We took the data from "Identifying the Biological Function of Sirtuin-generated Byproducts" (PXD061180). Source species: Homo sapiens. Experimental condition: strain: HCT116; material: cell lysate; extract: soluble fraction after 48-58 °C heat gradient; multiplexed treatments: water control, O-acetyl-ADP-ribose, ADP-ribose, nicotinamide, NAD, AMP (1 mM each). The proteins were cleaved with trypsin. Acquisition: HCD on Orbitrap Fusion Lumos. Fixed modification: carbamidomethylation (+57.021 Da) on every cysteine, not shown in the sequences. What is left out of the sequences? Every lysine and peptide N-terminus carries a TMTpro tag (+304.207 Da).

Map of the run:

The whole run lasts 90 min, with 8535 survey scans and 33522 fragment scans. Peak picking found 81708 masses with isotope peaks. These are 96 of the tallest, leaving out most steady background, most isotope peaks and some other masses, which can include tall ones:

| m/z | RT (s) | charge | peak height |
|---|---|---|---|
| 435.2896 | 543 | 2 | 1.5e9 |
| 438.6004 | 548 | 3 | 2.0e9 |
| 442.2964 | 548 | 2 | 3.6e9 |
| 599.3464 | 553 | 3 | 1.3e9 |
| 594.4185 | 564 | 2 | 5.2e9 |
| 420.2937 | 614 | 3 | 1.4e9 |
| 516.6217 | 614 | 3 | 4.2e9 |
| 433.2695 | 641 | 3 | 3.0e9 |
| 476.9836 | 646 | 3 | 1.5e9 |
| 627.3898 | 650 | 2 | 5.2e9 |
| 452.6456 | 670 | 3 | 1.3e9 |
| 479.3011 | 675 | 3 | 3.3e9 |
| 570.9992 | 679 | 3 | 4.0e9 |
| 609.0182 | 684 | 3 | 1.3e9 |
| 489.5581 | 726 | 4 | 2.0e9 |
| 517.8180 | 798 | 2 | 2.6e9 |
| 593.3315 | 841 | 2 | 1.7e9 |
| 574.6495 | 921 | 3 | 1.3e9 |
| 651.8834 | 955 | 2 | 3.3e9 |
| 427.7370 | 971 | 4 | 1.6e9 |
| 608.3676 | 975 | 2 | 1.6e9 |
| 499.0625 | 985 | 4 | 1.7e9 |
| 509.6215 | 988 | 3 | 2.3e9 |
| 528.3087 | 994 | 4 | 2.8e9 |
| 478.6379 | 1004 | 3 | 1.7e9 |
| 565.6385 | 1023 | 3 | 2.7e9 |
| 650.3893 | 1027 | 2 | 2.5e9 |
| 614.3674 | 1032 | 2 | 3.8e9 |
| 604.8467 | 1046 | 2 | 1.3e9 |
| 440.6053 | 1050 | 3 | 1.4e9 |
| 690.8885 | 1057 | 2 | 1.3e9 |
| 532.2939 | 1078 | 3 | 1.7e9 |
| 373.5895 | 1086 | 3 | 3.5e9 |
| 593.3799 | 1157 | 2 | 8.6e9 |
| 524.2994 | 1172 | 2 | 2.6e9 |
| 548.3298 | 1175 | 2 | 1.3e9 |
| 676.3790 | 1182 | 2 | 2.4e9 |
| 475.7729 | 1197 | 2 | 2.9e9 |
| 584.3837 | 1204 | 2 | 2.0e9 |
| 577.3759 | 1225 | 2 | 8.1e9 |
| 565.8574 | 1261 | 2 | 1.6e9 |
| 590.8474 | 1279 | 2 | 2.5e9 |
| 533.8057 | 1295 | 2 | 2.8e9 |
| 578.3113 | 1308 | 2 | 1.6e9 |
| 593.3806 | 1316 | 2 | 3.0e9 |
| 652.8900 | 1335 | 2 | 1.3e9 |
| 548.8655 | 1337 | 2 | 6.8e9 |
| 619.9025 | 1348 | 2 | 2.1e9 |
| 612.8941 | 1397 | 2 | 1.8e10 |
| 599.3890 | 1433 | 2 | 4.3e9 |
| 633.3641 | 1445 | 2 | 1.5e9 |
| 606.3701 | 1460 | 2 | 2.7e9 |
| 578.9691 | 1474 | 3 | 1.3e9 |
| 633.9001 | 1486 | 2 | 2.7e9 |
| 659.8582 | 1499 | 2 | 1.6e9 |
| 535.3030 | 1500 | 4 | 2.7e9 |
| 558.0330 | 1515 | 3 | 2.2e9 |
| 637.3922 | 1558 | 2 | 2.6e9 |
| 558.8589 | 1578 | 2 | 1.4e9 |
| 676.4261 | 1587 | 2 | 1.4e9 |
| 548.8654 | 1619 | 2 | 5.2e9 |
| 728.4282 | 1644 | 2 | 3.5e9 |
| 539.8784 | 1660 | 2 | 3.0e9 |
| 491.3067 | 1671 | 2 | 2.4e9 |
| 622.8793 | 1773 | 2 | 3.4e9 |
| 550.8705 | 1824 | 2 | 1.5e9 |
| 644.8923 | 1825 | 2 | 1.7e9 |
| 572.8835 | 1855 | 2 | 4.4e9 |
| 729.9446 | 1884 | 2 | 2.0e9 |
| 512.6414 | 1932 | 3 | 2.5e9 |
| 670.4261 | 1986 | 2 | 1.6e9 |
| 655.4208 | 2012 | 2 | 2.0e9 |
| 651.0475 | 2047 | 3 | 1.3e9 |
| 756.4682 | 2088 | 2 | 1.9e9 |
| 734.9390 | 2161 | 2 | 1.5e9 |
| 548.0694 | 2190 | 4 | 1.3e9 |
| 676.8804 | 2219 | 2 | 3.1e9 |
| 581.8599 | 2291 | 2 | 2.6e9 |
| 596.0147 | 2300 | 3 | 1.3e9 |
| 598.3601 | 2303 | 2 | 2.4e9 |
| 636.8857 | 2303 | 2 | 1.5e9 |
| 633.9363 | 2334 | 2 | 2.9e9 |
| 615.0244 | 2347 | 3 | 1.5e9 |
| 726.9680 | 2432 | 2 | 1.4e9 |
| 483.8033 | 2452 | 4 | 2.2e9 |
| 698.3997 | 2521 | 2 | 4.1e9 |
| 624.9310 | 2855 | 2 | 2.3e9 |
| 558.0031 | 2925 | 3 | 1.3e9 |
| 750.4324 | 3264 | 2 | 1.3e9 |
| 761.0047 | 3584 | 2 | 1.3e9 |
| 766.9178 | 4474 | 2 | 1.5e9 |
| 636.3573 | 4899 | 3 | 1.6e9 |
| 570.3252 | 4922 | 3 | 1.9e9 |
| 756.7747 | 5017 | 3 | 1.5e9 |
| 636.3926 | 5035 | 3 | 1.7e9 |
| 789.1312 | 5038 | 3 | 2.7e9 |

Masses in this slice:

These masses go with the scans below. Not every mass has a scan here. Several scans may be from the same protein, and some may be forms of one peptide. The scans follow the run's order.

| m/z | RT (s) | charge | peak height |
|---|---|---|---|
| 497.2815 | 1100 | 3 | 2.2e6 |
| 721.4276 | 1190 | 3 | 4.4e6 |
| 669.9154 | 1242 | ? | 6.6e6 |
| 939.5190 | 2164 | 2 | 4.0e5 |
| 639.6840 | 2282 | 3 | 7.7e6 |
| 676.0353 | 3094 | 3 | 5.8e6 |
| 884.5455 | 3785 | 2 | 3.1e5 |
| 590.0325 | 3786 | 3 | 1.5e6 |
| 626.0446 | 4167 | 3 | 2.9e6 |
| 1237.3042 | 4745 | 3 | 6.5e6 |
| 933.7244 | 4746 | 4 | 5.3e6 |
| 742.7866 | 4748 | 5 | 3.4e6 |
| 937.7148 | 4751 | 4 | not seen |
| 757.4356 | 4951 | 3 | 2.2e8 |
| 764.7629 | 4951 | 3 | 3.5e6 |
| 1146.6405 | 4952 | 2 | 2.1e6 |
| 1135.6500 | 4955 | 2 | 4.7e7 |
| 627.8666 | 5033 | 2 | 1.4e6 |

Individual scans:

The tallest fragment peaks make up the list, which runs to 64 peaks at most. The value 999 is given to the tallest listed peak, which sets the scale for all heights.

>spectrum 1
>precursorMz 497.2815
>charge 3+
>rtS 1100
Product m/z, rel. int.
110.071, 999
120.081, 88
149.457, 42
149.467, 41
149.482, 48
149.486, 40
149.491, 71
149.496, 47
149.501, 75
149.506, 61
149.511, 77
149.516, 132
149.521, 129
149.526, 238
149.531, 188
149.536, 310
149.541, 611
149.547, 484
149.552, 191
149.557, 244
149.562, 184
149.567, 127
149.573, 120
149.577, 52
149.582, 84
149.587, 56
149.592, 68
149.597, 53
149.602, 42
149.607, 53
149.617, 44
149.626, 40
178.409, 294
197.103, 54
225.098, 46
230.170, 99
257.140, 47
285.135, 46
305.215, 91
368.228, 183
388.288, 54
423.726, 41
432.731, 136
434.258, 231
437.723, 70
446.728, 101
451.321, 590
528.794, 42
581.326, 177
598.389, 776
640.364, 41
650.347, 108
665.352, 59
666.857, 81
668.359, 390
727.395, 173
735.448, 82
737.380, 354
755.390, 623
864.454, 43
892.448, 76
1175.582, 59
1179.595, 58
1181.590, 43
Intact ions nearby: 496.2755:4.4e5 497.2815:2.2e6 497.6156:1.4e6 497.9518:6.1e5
Proposed sequence: EFSSHFK
Reliability: confident, 99%
Marked peaks:
* 110.071 = Imm-H
* 120.081 = Imm-F
* 197.103 = int SH-CO
* 225.098 = int SH
* 257.140 = int HF-CO
* 285.135 = int HF
* 305.215 = tag ion
* 368.228 = y3++
* 434.258 = b1+
* 437.723 = b5-H2O++
* 446.728 = b5++
* 451.321 = y1+
* 528.794 = y6++
* 581.326 = b2+
* 598.389 = y2+
* 640.364 = a3+
* 650.347 = b3-H2O+
* 668.359 = b3+
* 727.395 = a4+
* 735.448 = y3+
* 737.380 = b4-H2O+
* 755.390 = b4+
* 864.454 = a5+
* 892.448 = b5+

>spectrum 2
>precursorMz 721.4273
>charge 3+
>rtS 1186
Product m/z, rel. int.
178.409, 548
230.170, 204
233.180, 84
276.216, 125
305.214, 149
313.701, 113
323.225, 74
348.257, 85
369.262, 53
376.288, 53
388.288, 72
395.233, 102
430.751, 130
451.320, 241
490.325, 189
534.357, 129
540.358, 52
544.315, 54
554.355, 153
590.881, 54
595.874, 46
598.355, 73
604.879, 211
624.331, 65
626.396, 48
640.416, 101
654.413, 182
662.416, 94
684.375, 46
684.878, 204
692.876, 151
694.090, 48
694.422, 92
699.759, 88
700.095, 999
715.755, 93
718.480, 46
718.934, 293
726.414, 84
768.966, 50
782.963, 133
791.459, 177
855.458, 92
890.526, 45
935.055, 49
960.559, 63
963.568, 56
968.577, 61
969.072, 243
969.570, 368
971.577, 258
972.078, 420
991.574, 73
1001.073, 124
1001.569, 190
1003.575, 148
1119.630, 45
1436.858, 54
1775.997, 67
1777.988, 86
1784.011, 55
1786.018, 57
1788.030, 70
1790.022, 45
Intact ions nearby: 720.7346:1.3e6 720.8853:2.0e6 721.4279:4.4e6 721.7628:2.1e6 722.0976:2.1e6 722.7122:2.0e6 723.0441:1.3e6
Proposed sequence: KLEQTVEQM(+15.99)K
Reliability: confident, 99%
Marked peaks:
* 305.214 = tag ion
* 369.262 = b1++
* 451.320 = y1+
* 490.325 = b3++
* 534.357 = y2-CH4SO+
* 554.355 = b4++
* 595.874 = b5-H2O++
* 598.355 = y2+
* 604.879 = b5++
* 654.413 = b6++
* 662.416 = y3-CH4SO+
* 700.095 = precursor-CH4SO+++
* 715.755 = precursor-NH3+++
* 718.934 = b7++
* 726.414 = y3+
* 782.963 = b8++
* 791.459 = y4-CH4SO+
* 855.458 = y4+
* 890.526 = y5-CH4SO+
* 991.574 = y6-CH4SO+
* 1119.630 = y7-CH4SO+
* 1436.858 = b7+

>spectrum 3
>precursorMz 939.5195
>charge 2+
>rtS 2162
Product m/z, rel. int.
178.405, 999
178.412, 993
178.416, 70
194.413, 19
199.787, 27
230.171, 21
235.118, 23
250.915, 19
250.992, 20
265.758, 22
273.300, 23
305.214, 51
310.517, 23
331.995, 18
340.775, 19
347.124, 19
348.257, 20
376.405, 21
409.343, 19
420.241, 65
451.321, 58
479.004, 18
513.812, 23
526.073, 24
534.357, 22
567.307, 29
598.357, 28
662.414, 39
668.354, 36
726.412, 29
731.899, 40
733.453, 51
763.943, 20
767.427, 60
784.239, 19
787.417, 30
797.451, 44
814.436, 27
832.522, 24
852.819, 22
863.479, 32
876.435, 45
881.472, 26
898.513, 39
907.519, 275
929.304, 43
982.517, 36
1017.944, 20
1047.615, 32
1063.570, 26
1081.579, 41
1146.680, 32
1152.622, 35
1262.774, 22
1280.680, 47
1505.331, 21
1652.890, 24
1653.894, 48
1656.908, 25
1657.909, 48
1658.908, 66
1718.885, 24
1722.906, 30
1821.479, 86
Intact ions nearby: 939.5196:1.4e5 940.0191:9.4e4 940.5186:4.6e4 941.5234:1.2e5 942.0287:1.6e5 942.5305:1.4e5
Proposed sequence: DFTVNTVAGAM(+15.99)K
Reliability: fairly confident, 90%
Marked peaks:
* 305.214 = tag ion
* 420.241 = b1+
* 451.321 = y1+
* 534.357 = y2-CH4SO+
* 567.307 = b2+
* 598.357 = y2+
* 662.414 = y4-CH4SO+
* 668.354 = b3+
* 726.412 = y4+
* 733.453 = y5-CH4SO+
* 767.427 = b4+
* 797.451 = y5+
* 832.522 = y6-CH4SO+
* 881.472 = b5+
* 907.519 = precursor-CH4SO++
* 982.517 = b6+
* 1047.615 = y8-CH4SO+
* 1063.570 = b7-H2O+
* 1081.579 = b7+
* 1146.680 = y9-CH4SO+
* 1152.622 = b8+
* 1280.680 = b10+

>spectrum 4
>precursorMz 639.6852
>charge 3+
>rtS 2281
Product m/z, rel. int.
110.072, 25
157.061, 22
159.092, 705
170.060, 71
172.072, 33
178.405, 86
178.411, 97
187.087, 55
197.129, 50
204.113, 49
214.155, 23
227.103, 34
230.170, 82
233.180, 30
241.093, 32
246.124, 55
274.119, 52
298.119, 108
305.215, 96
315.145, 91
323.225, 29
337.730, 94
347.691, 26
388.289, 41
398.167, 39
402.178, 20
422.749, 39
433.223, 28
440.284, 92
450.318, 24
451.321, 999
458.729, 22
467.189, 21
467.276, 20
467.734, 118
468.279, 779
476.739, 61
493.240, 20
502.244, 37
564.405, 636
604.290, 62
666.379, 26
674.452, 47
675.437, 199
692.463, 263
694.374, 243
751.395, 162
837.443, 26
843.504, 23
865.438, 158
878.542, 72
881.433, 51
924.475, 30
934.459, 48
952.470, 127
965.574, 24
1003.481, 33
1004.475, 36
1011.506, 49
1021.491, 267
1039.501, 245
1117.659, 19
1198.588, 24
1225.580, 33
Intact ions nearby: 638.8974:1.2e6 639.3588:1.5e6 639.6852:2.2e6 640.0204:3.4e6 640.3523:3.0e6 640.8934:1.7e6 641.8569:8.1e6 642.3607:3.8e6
Proposed sequence: YPEGNSSWQIK
Reliability: confident, 99%
Marked peaks:
* 159.092 = Imm-W
* 172.072 = int GN
* 227.103 = int PE
* 246.124 = int SW-CO
* 274.119 = int SW
* 305.215 = tag ion
* 315.145 = int WQ
* 398.167 = int PEGN
* 402.178 = int SWQ
* 440.284 = a1+
* 451.321 = y1+
* 468.279 = b1+
* 564.405 = y2+
* 666.379 = a3+
* 674.452 = y3-H2O+
* 675.437 = y3-NH3+
* 692.463 = y3+
* 694.374 = b3+
* 751.395 = b4+
* 837.443 = a5+
* 865.438 = b5+
* 878.542 = y4+
* 924.475 = a6+
* 934.459 = b6-H2O+
* 952.470 = b6+
* 965.574 = y5+
* 1011.506 = a7+
* 1021.491 = b7-H2O+
* 1039.501 = b7+
* 1225.580 = b8+

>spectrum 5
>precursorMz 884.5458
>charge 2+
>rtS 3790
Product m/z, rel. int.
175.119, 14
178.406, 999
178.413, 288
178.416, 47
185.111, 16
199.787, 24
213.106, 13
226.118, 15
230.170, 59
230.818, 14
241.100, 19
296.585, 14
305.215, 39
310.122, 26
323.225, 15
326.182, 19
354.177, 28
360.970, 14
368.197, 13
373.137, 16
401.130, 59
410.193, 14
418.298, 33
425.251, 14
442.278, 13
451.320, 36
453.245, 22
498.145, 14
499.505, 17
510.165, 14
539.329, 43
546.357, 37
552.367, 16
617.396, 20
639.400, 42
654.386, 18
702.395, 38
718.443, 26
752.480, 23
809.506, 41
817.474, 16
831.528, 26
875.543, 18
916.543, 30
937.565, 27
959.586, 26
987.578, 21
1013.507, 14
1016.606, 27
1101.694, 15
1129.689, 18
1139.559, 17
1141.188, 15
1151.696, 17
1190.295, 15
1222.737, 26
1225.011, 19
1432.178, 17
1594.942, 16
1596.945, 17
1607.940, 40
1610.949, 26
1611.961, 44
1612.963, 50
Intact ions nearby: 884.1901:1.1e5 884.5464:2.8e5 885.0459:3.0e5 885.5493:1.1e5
Proposed sequence: LQATLQGLSTK
Reliability: confident, 99%
Marked peaks:
* 305.215 = tag ion
* 418.298 = b1+
* 451.320 = y1+
* 546.357 = b2+
* 552.367 = y2+
* 617.396 = b3+
* 639.400 = y3+
* 718.443 = b4+
* 752.480 = y4+
* 809.506 = y5+
* 831.528 = b5+
* 875.543 = precursor-H2O++
* 937.565 = y6+
* 959.586 = b6+
* 1016.606 = b7+
* 1101.694 = a8+
* 1129.689 = b8+
* 1151.696 = y8+
* 1222.737 = y9+

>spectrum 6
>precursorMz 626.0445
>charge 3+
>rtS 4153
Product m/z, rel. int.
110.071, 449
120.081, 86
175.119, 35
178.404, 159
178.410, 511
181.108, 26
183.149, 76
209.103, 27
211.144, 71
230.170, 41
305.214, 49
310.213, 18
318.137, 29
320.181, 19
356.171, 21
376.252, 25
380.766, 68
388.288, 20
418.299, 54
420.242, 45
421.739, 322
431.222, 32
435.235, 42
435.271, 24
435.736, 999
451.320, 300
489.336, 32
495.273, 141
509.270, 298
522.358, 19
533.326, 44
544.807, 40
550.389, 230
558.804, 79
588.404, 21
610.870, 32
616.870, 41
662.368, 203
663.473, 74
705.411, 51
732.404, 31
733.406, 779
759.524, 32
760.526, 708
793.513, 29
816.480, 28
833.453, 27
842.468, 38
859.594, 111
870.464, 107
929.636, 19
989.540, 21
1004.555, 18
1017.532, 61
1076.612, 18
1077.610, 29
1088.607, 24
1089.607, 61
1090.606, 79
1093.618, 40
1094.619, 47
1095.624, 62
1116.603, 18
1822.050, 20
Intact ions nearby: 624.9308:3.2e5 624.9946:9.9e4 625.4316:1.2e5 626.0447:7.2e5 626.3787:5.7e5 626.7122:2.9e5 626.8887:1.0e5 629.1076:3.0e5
Proposed sequence: DLEAHFVPLVK
Reliability: confident, 99%
Marked peaks:
* 110.071 = Imm-H
* 120.081 = Imm-F
* 181.108 = int AH-CO
* 183.149 = int PL-CO
* 209.103 = int AH
* 211.144 = int PL
* 305.214 = tag ion
* 310.213 = int VPL
* 356.171 = int AHF
* 380.766 = y4++
* 420.242 = b1+
* 435.736 = b5++
* 451.320 = y1+
* 509.270 = b6++
* 533.326 = b2+
* 550.389 = y2+
* 558.804 = b7++
* 662.368 = b3+
* 663.473 = y3+
* 705.411 = a4+
* 733.406 = b4+
* 760.526 = y4+
* 842.468 = a5+
* 859.594 = y5+
* 870.464 = b5+
* 989.540 = a6+
* 1017.532 = b6+
* 1088.607 = a7+
* 1116.603 = b7+

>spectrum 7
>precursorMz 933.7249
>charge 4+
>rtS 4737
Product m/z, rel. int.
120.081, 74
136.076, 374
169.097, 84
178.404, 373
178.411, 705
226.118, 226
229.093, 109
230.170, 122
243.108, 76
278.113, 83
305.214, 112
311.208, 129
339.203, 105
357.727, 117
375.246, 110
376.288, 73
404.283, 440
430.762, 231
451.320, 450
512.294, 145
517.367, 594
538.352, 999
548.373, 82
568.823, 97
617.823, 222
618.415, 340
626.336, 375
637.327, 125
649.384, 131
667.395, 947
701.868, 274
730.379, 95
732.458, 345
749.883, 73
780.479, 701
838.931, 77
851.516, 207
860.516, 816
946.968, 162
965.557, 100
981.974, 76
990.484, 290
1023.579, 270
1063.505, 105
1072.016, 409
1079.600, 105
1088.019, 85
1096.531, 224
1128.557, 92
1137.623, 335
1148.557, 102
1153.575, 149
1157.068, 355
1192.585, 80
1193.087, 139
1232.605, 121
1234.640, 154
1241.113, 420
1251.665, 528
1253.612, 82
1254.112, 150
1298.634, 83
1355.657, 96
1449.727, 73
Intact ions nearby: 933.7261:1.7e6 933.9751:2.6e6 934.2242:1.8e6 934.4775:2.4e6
Proposed sequence: no confident match

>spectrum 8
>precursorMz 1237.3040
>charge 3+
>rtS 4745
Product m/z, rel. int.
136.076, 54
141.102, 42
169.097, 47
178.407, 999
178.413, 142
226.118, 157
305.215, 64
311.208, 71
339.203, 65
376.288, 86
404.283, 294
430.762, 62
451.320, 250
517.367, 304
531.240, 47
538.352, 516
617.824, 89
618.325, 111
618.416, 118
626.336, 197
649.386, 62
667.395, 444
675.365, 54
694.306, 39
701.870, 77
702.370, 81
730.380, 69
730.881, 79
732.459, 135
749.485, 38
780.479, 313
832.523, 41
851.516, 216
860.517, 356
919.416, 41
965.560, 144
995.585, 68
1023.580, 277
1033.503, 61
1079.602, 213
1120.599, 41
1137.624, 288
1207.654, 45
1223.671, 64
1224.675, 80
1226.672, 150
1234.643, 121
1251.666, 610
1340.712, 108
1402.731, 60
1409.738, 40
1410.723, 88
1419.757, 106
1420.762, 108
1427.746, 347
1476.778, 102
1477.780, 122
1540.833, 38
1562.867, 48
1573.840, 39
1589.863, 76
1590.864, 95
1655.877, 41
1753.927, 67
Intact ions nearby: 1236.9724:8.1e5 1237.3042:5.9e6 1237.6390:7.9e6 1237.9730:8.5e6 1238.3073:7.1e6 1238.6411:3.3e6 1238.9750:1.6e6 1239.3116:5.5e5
Proposed sequence: VITNQYNNPAGLYSSENISNFNNALESK
Reliability: confident, 99%
Marked peaks:
* 136.076 = Imm-Y
* 141.102 = int PA-CO
* 169.097 = int PA
* 226.118 = int PAG
* 305.215 = tag ion
* 339.203 = int PAGL
* 376.288 = a1+
* 404.283 = b1+
* 451.320 = y1+
* 517.367 = b2+
* 538.352 = y2+
* 618.416 = b3+
* 649.386 = y3-H2O+
* 667.395 = y3+
* 732.459 = b4+
* 780.479 = y4+
* 832.523 = a5+
* 851.516 = y5+
* 860.517 = b5+
* 965.560 = y6+
* 995.585 = a6+
* 1023.580 = b6+
* 1079.602 = y7+
* 1120.599 = b7-NH3+
* 1137.624 = b7+
* 1223.671 = a8+
* 1224.675 = a8+ iso1
* 1226.672 = y8+
* 1234.643 = b8-NH3+
* 1251.666 = b8+
* 1340.712 = y9+
* 1402.731 = b10-NH3+
* 1409.738 = y10-H2O+
* 1410.723 = y10-NH3+
* 1419.757 = b10+
* 1420.762 = b10+ iso1
* 1427.746 = y10+
* 1476.778 = b11+
* 1477.780 = b11+ iso1
* 1540.833 = y11+
* 1589.863 = b12+
* 1590.864 = b12+ iso1

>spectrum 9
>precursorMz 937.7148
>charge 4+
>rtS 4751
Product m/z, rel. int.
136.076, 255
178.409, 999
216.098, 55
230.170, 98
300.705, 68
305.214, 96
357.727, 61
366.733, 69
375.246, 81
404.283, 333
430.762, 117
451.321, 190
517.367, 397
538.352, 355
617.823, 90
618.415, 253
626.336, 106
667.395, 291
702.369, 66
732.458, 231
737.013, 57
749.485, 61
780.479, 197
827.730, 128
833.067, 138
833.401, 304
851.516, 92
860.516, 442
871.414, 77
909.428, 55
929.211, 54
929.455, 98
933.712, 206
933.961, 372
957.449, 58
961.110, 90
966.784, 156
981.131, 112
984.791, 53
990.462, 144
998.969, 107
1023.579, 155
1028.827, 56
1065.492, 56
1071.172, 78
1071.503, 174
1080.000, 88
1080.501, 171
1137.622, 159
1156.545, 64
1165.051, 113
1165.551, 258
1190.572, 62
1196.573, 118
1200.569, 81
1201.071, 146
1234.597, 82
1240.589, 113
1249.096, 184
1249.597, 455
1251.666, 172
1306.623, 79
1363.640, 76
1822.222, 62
Compared with scan 8, this peptide measures about 37.94 Da heavier. Shared peaks include scan 8's b6+, b7+, b8+, y1+, y2+, y3+, y4+ and y5+.
Proposed sequence: VITNQYNNPAGLYSSENISNFNNALESK with a calcium ion in place of two protons (+37.947 Da) (unlocalised)
Reliability: fairly confident, 90%
Marked peaks:
* 136.076 = Imm-Y
* 216.098 = int TN
* 305.214 = tag ion
* 404.283 = b1+
* 451.321 = y1+
* 517.367 = b2+
* 538.352 = y2+
* 618.415 = b3+
* 667.395 = y3+
* 732.458 = b4+
* 780.479 = y4+
* 851.516 = y5+
* 860.516 = b5+
* 1023.579 = b6+
* 1080.000 = y16++
* 1080.501 = y16++ iso1
* 1137.622 = b7+
* 1156.545 = y18-NH3++
* 1165.051 = y18++
* 1165.551 = y18++ iso1
* 1200.569 = y19++
* 1201.071 = y19++ iso1
* 1240.589 = y20-NH3++
* 1249.096 = y20++
* 1249.597 = y20++ iso1
* 1251.666 = b8+

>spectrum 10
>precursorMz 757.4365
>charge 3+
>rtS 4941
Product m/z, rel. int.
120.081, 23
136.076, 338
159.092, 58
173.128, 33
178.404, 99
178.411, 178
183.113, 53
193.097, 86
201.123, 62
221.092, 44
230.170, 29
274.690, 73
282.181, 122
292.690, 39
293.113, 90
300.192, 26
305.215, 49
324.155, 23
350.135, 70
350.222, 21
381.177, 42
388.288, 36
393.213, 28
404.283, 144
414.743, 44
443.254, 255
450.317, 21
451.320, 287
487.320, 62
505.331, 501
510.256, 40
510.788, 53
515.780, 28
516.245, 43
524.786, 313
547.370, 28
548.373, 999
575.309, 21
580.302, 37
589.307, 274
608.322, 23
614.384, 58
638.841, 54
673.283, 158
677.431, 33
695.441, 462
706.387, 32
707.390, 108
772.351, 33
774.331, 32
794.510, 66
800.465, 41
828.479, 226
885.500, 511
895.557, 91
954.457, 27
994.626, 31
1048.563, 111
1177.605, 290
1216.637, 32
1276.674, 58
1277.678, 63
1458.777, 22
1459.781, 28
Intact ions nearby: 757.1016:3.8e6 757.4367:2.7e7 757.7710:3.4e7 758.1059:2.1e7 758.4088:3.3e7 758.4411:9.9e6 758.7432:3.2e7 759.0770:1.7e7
Proposed sequence: VTPPEGYEVVTVFPK
Reliability: confident, 99%
Marked peaks:
* 120.081 = Imm-F
* 136.076 = Imm-Y
* 173.128 = int VT-CO
* 183.113 = int VT-H2O
* 193.097 = int GY-CO
* 201.123 = int VT
* 221.092 = int GY
* 274.690 = y2++
* 282.181 = int VVT-H2O
* 293.113 = int YE
* 300.192 = int VVT
* 305.215 = tag ion
* 324.155 = int PPE
* 350.135 = int EGY
* 381.177 = int PPEG
* 404.283 = b1+
* 451.320 = y1+
* 487.320 = b2-H2O+
* 505.331 = b2+
* 548.373 = y2+
* 673.283 = int PPEGYE
* 677.431 = y3-H2O+
* 695.441 = y3+
* 794.510 = y4+
* 828.479 = b5+
* 885.500 = b6+
* 895.557 = y5+
* 994.626 = y6+
* 1048.563 = b7+
* 1177.605 = b8+
* 1276.674 = b9+
* 1277.678 = b9+ iso1
* 1458.777 = b11-H2O+
* 1459.781 = b11-H2O+ iso1
Likely also present: SESVPPVTDWAWYK/3 at m/z 758.41, with b3+ 608.322, y2+ 614.384, b4+ 707.390, y3+ 800.465, b9+ 1216.637

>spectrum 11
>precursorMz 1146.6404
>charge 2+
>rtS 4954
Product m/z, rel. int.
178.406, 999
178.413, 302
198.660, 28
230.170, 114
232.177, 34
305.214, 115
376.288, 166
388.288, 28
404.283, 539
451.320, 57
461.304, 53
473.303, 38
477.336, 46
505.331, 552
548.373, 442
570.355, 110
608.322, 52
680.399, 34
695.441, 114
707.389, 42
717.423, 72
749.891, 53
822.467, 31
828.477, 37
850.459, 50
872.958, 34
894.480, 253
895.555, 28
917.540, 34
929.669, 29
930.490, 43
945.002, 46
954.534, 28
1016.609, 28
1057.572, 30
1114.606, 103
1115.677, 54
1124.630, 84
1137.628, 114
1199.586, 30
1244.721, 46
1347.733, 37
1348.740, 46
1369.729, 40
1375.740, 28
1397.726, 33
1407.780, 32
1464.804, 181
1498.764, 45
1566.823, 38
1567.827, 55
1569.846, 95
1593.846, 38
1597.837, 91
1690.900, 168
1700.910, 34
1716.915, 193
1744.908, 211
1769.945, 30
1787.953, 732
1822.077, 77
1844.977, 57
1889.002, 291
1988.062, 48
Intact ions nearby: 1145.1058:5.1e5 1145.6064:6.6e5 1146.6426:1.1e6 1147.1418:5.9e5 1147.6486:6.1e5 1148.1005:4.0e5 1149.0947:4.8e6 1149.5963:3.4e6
Against scan 10, the neutral mass is about 21.98 Da heavier. The peaks in common include that scan's b1+, b2+, b5+, y1+, y2+, y3+ and y5+. Shifted by that mass: scan 10's b8+ to 1199.586.
Proposed sequence: VTPPEGYEVVTVFPK with a sodium ion in place of a proton (+21.982 Da) (unlocalised)
Reliability: fairly confident, 90%
Marked peaks:
* 305.214 = tag ion
* 376.288 = a1+
* 404.283 = b1+
* 451.320 = y1+
* 477.336 = a2+
* 505.331 = b2+
* 548.373 = y2+
* 695.441 = y3+
* 828.477 = b5+
* 894.480 = y13++
* 895.555 = y5+
* 945.002 = y14++
* 1137.628 = precursor-H2O++
* 1199.586 = b8+
* 1244.721 = y8+
* 1369.729 = a10+
* 1397.726 = b10+
* 1407.780 = y9+
* 1464.804 = y10+
* 1498.764 = b11+
* 1569.846 = a12+
* 1593.846 = y11+
* 1597.837 = b12+
* 1690.900 = y12+
* 1716.915 = a13+
* 1744.908 = b13+
* 1769.945 = y13-H2O+
* 1787.953 = y13+
* 1889.002 = y14+

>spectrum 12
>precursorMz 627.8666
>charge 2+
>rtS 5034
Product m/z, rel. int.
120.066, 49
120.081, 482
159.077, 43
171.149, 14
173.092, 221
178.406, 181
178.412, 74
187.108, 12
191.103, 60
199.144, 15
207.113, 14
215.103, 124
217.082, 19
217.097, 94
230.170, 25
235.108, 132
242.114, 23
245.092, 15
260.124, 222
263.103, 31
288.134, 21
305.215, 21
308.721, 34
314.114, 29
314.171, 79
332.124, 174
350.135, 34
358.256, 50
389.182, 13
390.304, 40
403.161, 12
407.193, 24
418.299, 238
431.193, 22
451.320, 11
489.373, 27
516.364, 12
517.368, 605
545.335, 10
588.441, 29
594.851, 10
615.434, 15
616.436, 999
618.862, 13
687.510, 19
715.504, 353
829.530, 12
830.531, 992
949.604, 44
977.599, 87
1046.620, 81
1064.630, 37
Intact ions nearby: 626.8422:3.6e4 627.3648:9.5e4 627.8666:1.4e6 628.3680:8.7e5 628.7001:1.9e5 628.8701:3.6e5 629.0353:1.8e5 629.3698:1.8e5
Proposed sequence: LVVVDFSAT
Reliability: confident, 99%
Marked peaks:
* 120.066 = y1+
* 120.081 = Imm-F
* 159.077 = int SA
* 171.149 = int VV-CO
* 173.092 = y2-H2O+
* 187.108 = int VD-CO
* 191.103 = y2+
* 199.144 = int VV
* 207.113 = int FS-CO
* 215.103 = int VD
* 217.097 = int FS-H2O
* 235.108 = int FS
* 260.124 = y3-H2O+
* 263.103 = int DF
* 305.215 = tag ion
* 314.171 = int VVD
* 332.124 = int DFS-H2O
* 350.135 = int DFS
* 390.304 = a1+
* 407.193 = y4-H2O+
* 418.299 = b1+
* 489.373 = a2+
* 517.368 = b2+
* 588.441 = a3+
* 616.436 = b3+
* 618.862 = precursor-H2O++
* 687.510 = a4+
* 715.504 = b4+
* 830.531 = b5+
* 949.604 = a6+
* 977.599 = b6+
* 1046.620 = b7-H2O+
* 1064.630 = b7+

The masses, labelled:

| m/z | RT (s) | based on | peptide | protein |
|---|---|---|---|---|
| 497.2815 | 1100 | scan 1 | EFSSHFK | FBXO30 |
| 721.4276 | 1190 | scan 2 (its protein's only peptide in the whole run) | KLEQTVEQM(+15.99)K | CALCOCO2 (rests on one peptide) |
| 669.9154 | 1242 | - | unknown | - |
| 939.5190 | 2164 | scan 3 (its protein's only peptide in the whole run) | DFTVNTVAGAM(+15.99)K | ARHGAP35 (rests on one peptide) |
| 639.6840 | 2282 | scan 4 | YPEGNSSWQIK | FBXO30 |
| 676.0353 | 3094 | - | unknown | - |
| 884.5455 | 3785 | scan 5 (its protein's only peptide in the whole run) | LQATLQGLSTK | IQGAP3 (rests on one peptide) |
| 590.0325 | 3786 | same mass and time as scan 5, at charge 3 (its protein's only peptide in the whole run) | LQATLQGLSTK | IQGAP3 (rests on one peptide) |
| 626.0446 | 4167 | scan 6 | DLEAHFVPLVK | PPP2R1A |
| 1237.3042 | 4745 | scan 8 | VITNQYNNPAGLYSSENISNFNNALESK | PDLIM1 |
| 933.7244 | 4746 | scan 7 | unknown | - |
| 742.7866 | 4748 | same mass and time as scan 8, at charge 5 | VITNQYNNPAGLYSSENISNFNNALESK | PDLIM1 |
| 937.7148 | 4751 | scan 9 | VITNQYNNPAGLYSSENISNFNNALESK with a calcium ion in place of two protons (+37.947 Da) (unlocalised) | PDLIM1 |
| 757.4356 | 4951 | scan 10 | VTPPEGYEVVTVFPK | PDLIM1 |
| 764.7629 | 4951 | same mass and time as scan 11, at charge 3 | VTPPEGYEVVTVFPK and a sodium ion in place of a proton (+21.982 Da), position not fixed by the fragments | PDLIM1 |
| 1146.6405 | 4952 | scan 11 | VTPPEGYEVVTVFPK, carrying a sodium ion in place of a proton (+21.982 Da) at an undetermined site | PDLIM1 |
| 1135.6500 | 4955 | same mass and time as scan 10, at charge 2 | VTPPEGYEVVTVFPK | PDLIM1 |
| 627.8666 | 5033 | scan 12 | LVVVDFSAT | TXN |

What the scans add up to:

- Scans 1 and 4: 2 peptides of F-box only protein 30 (FBXO30, Q8TB52). These scans cover residues 531-537 and 666-676 of its 745 residues.
- Scans 8, 9, 10 and 11: 2 peptides of PDZ and LIM domain protein 1 (PDLIM1, O00151). These scans cover residues 139-166 and 315-329 of its 329 residues.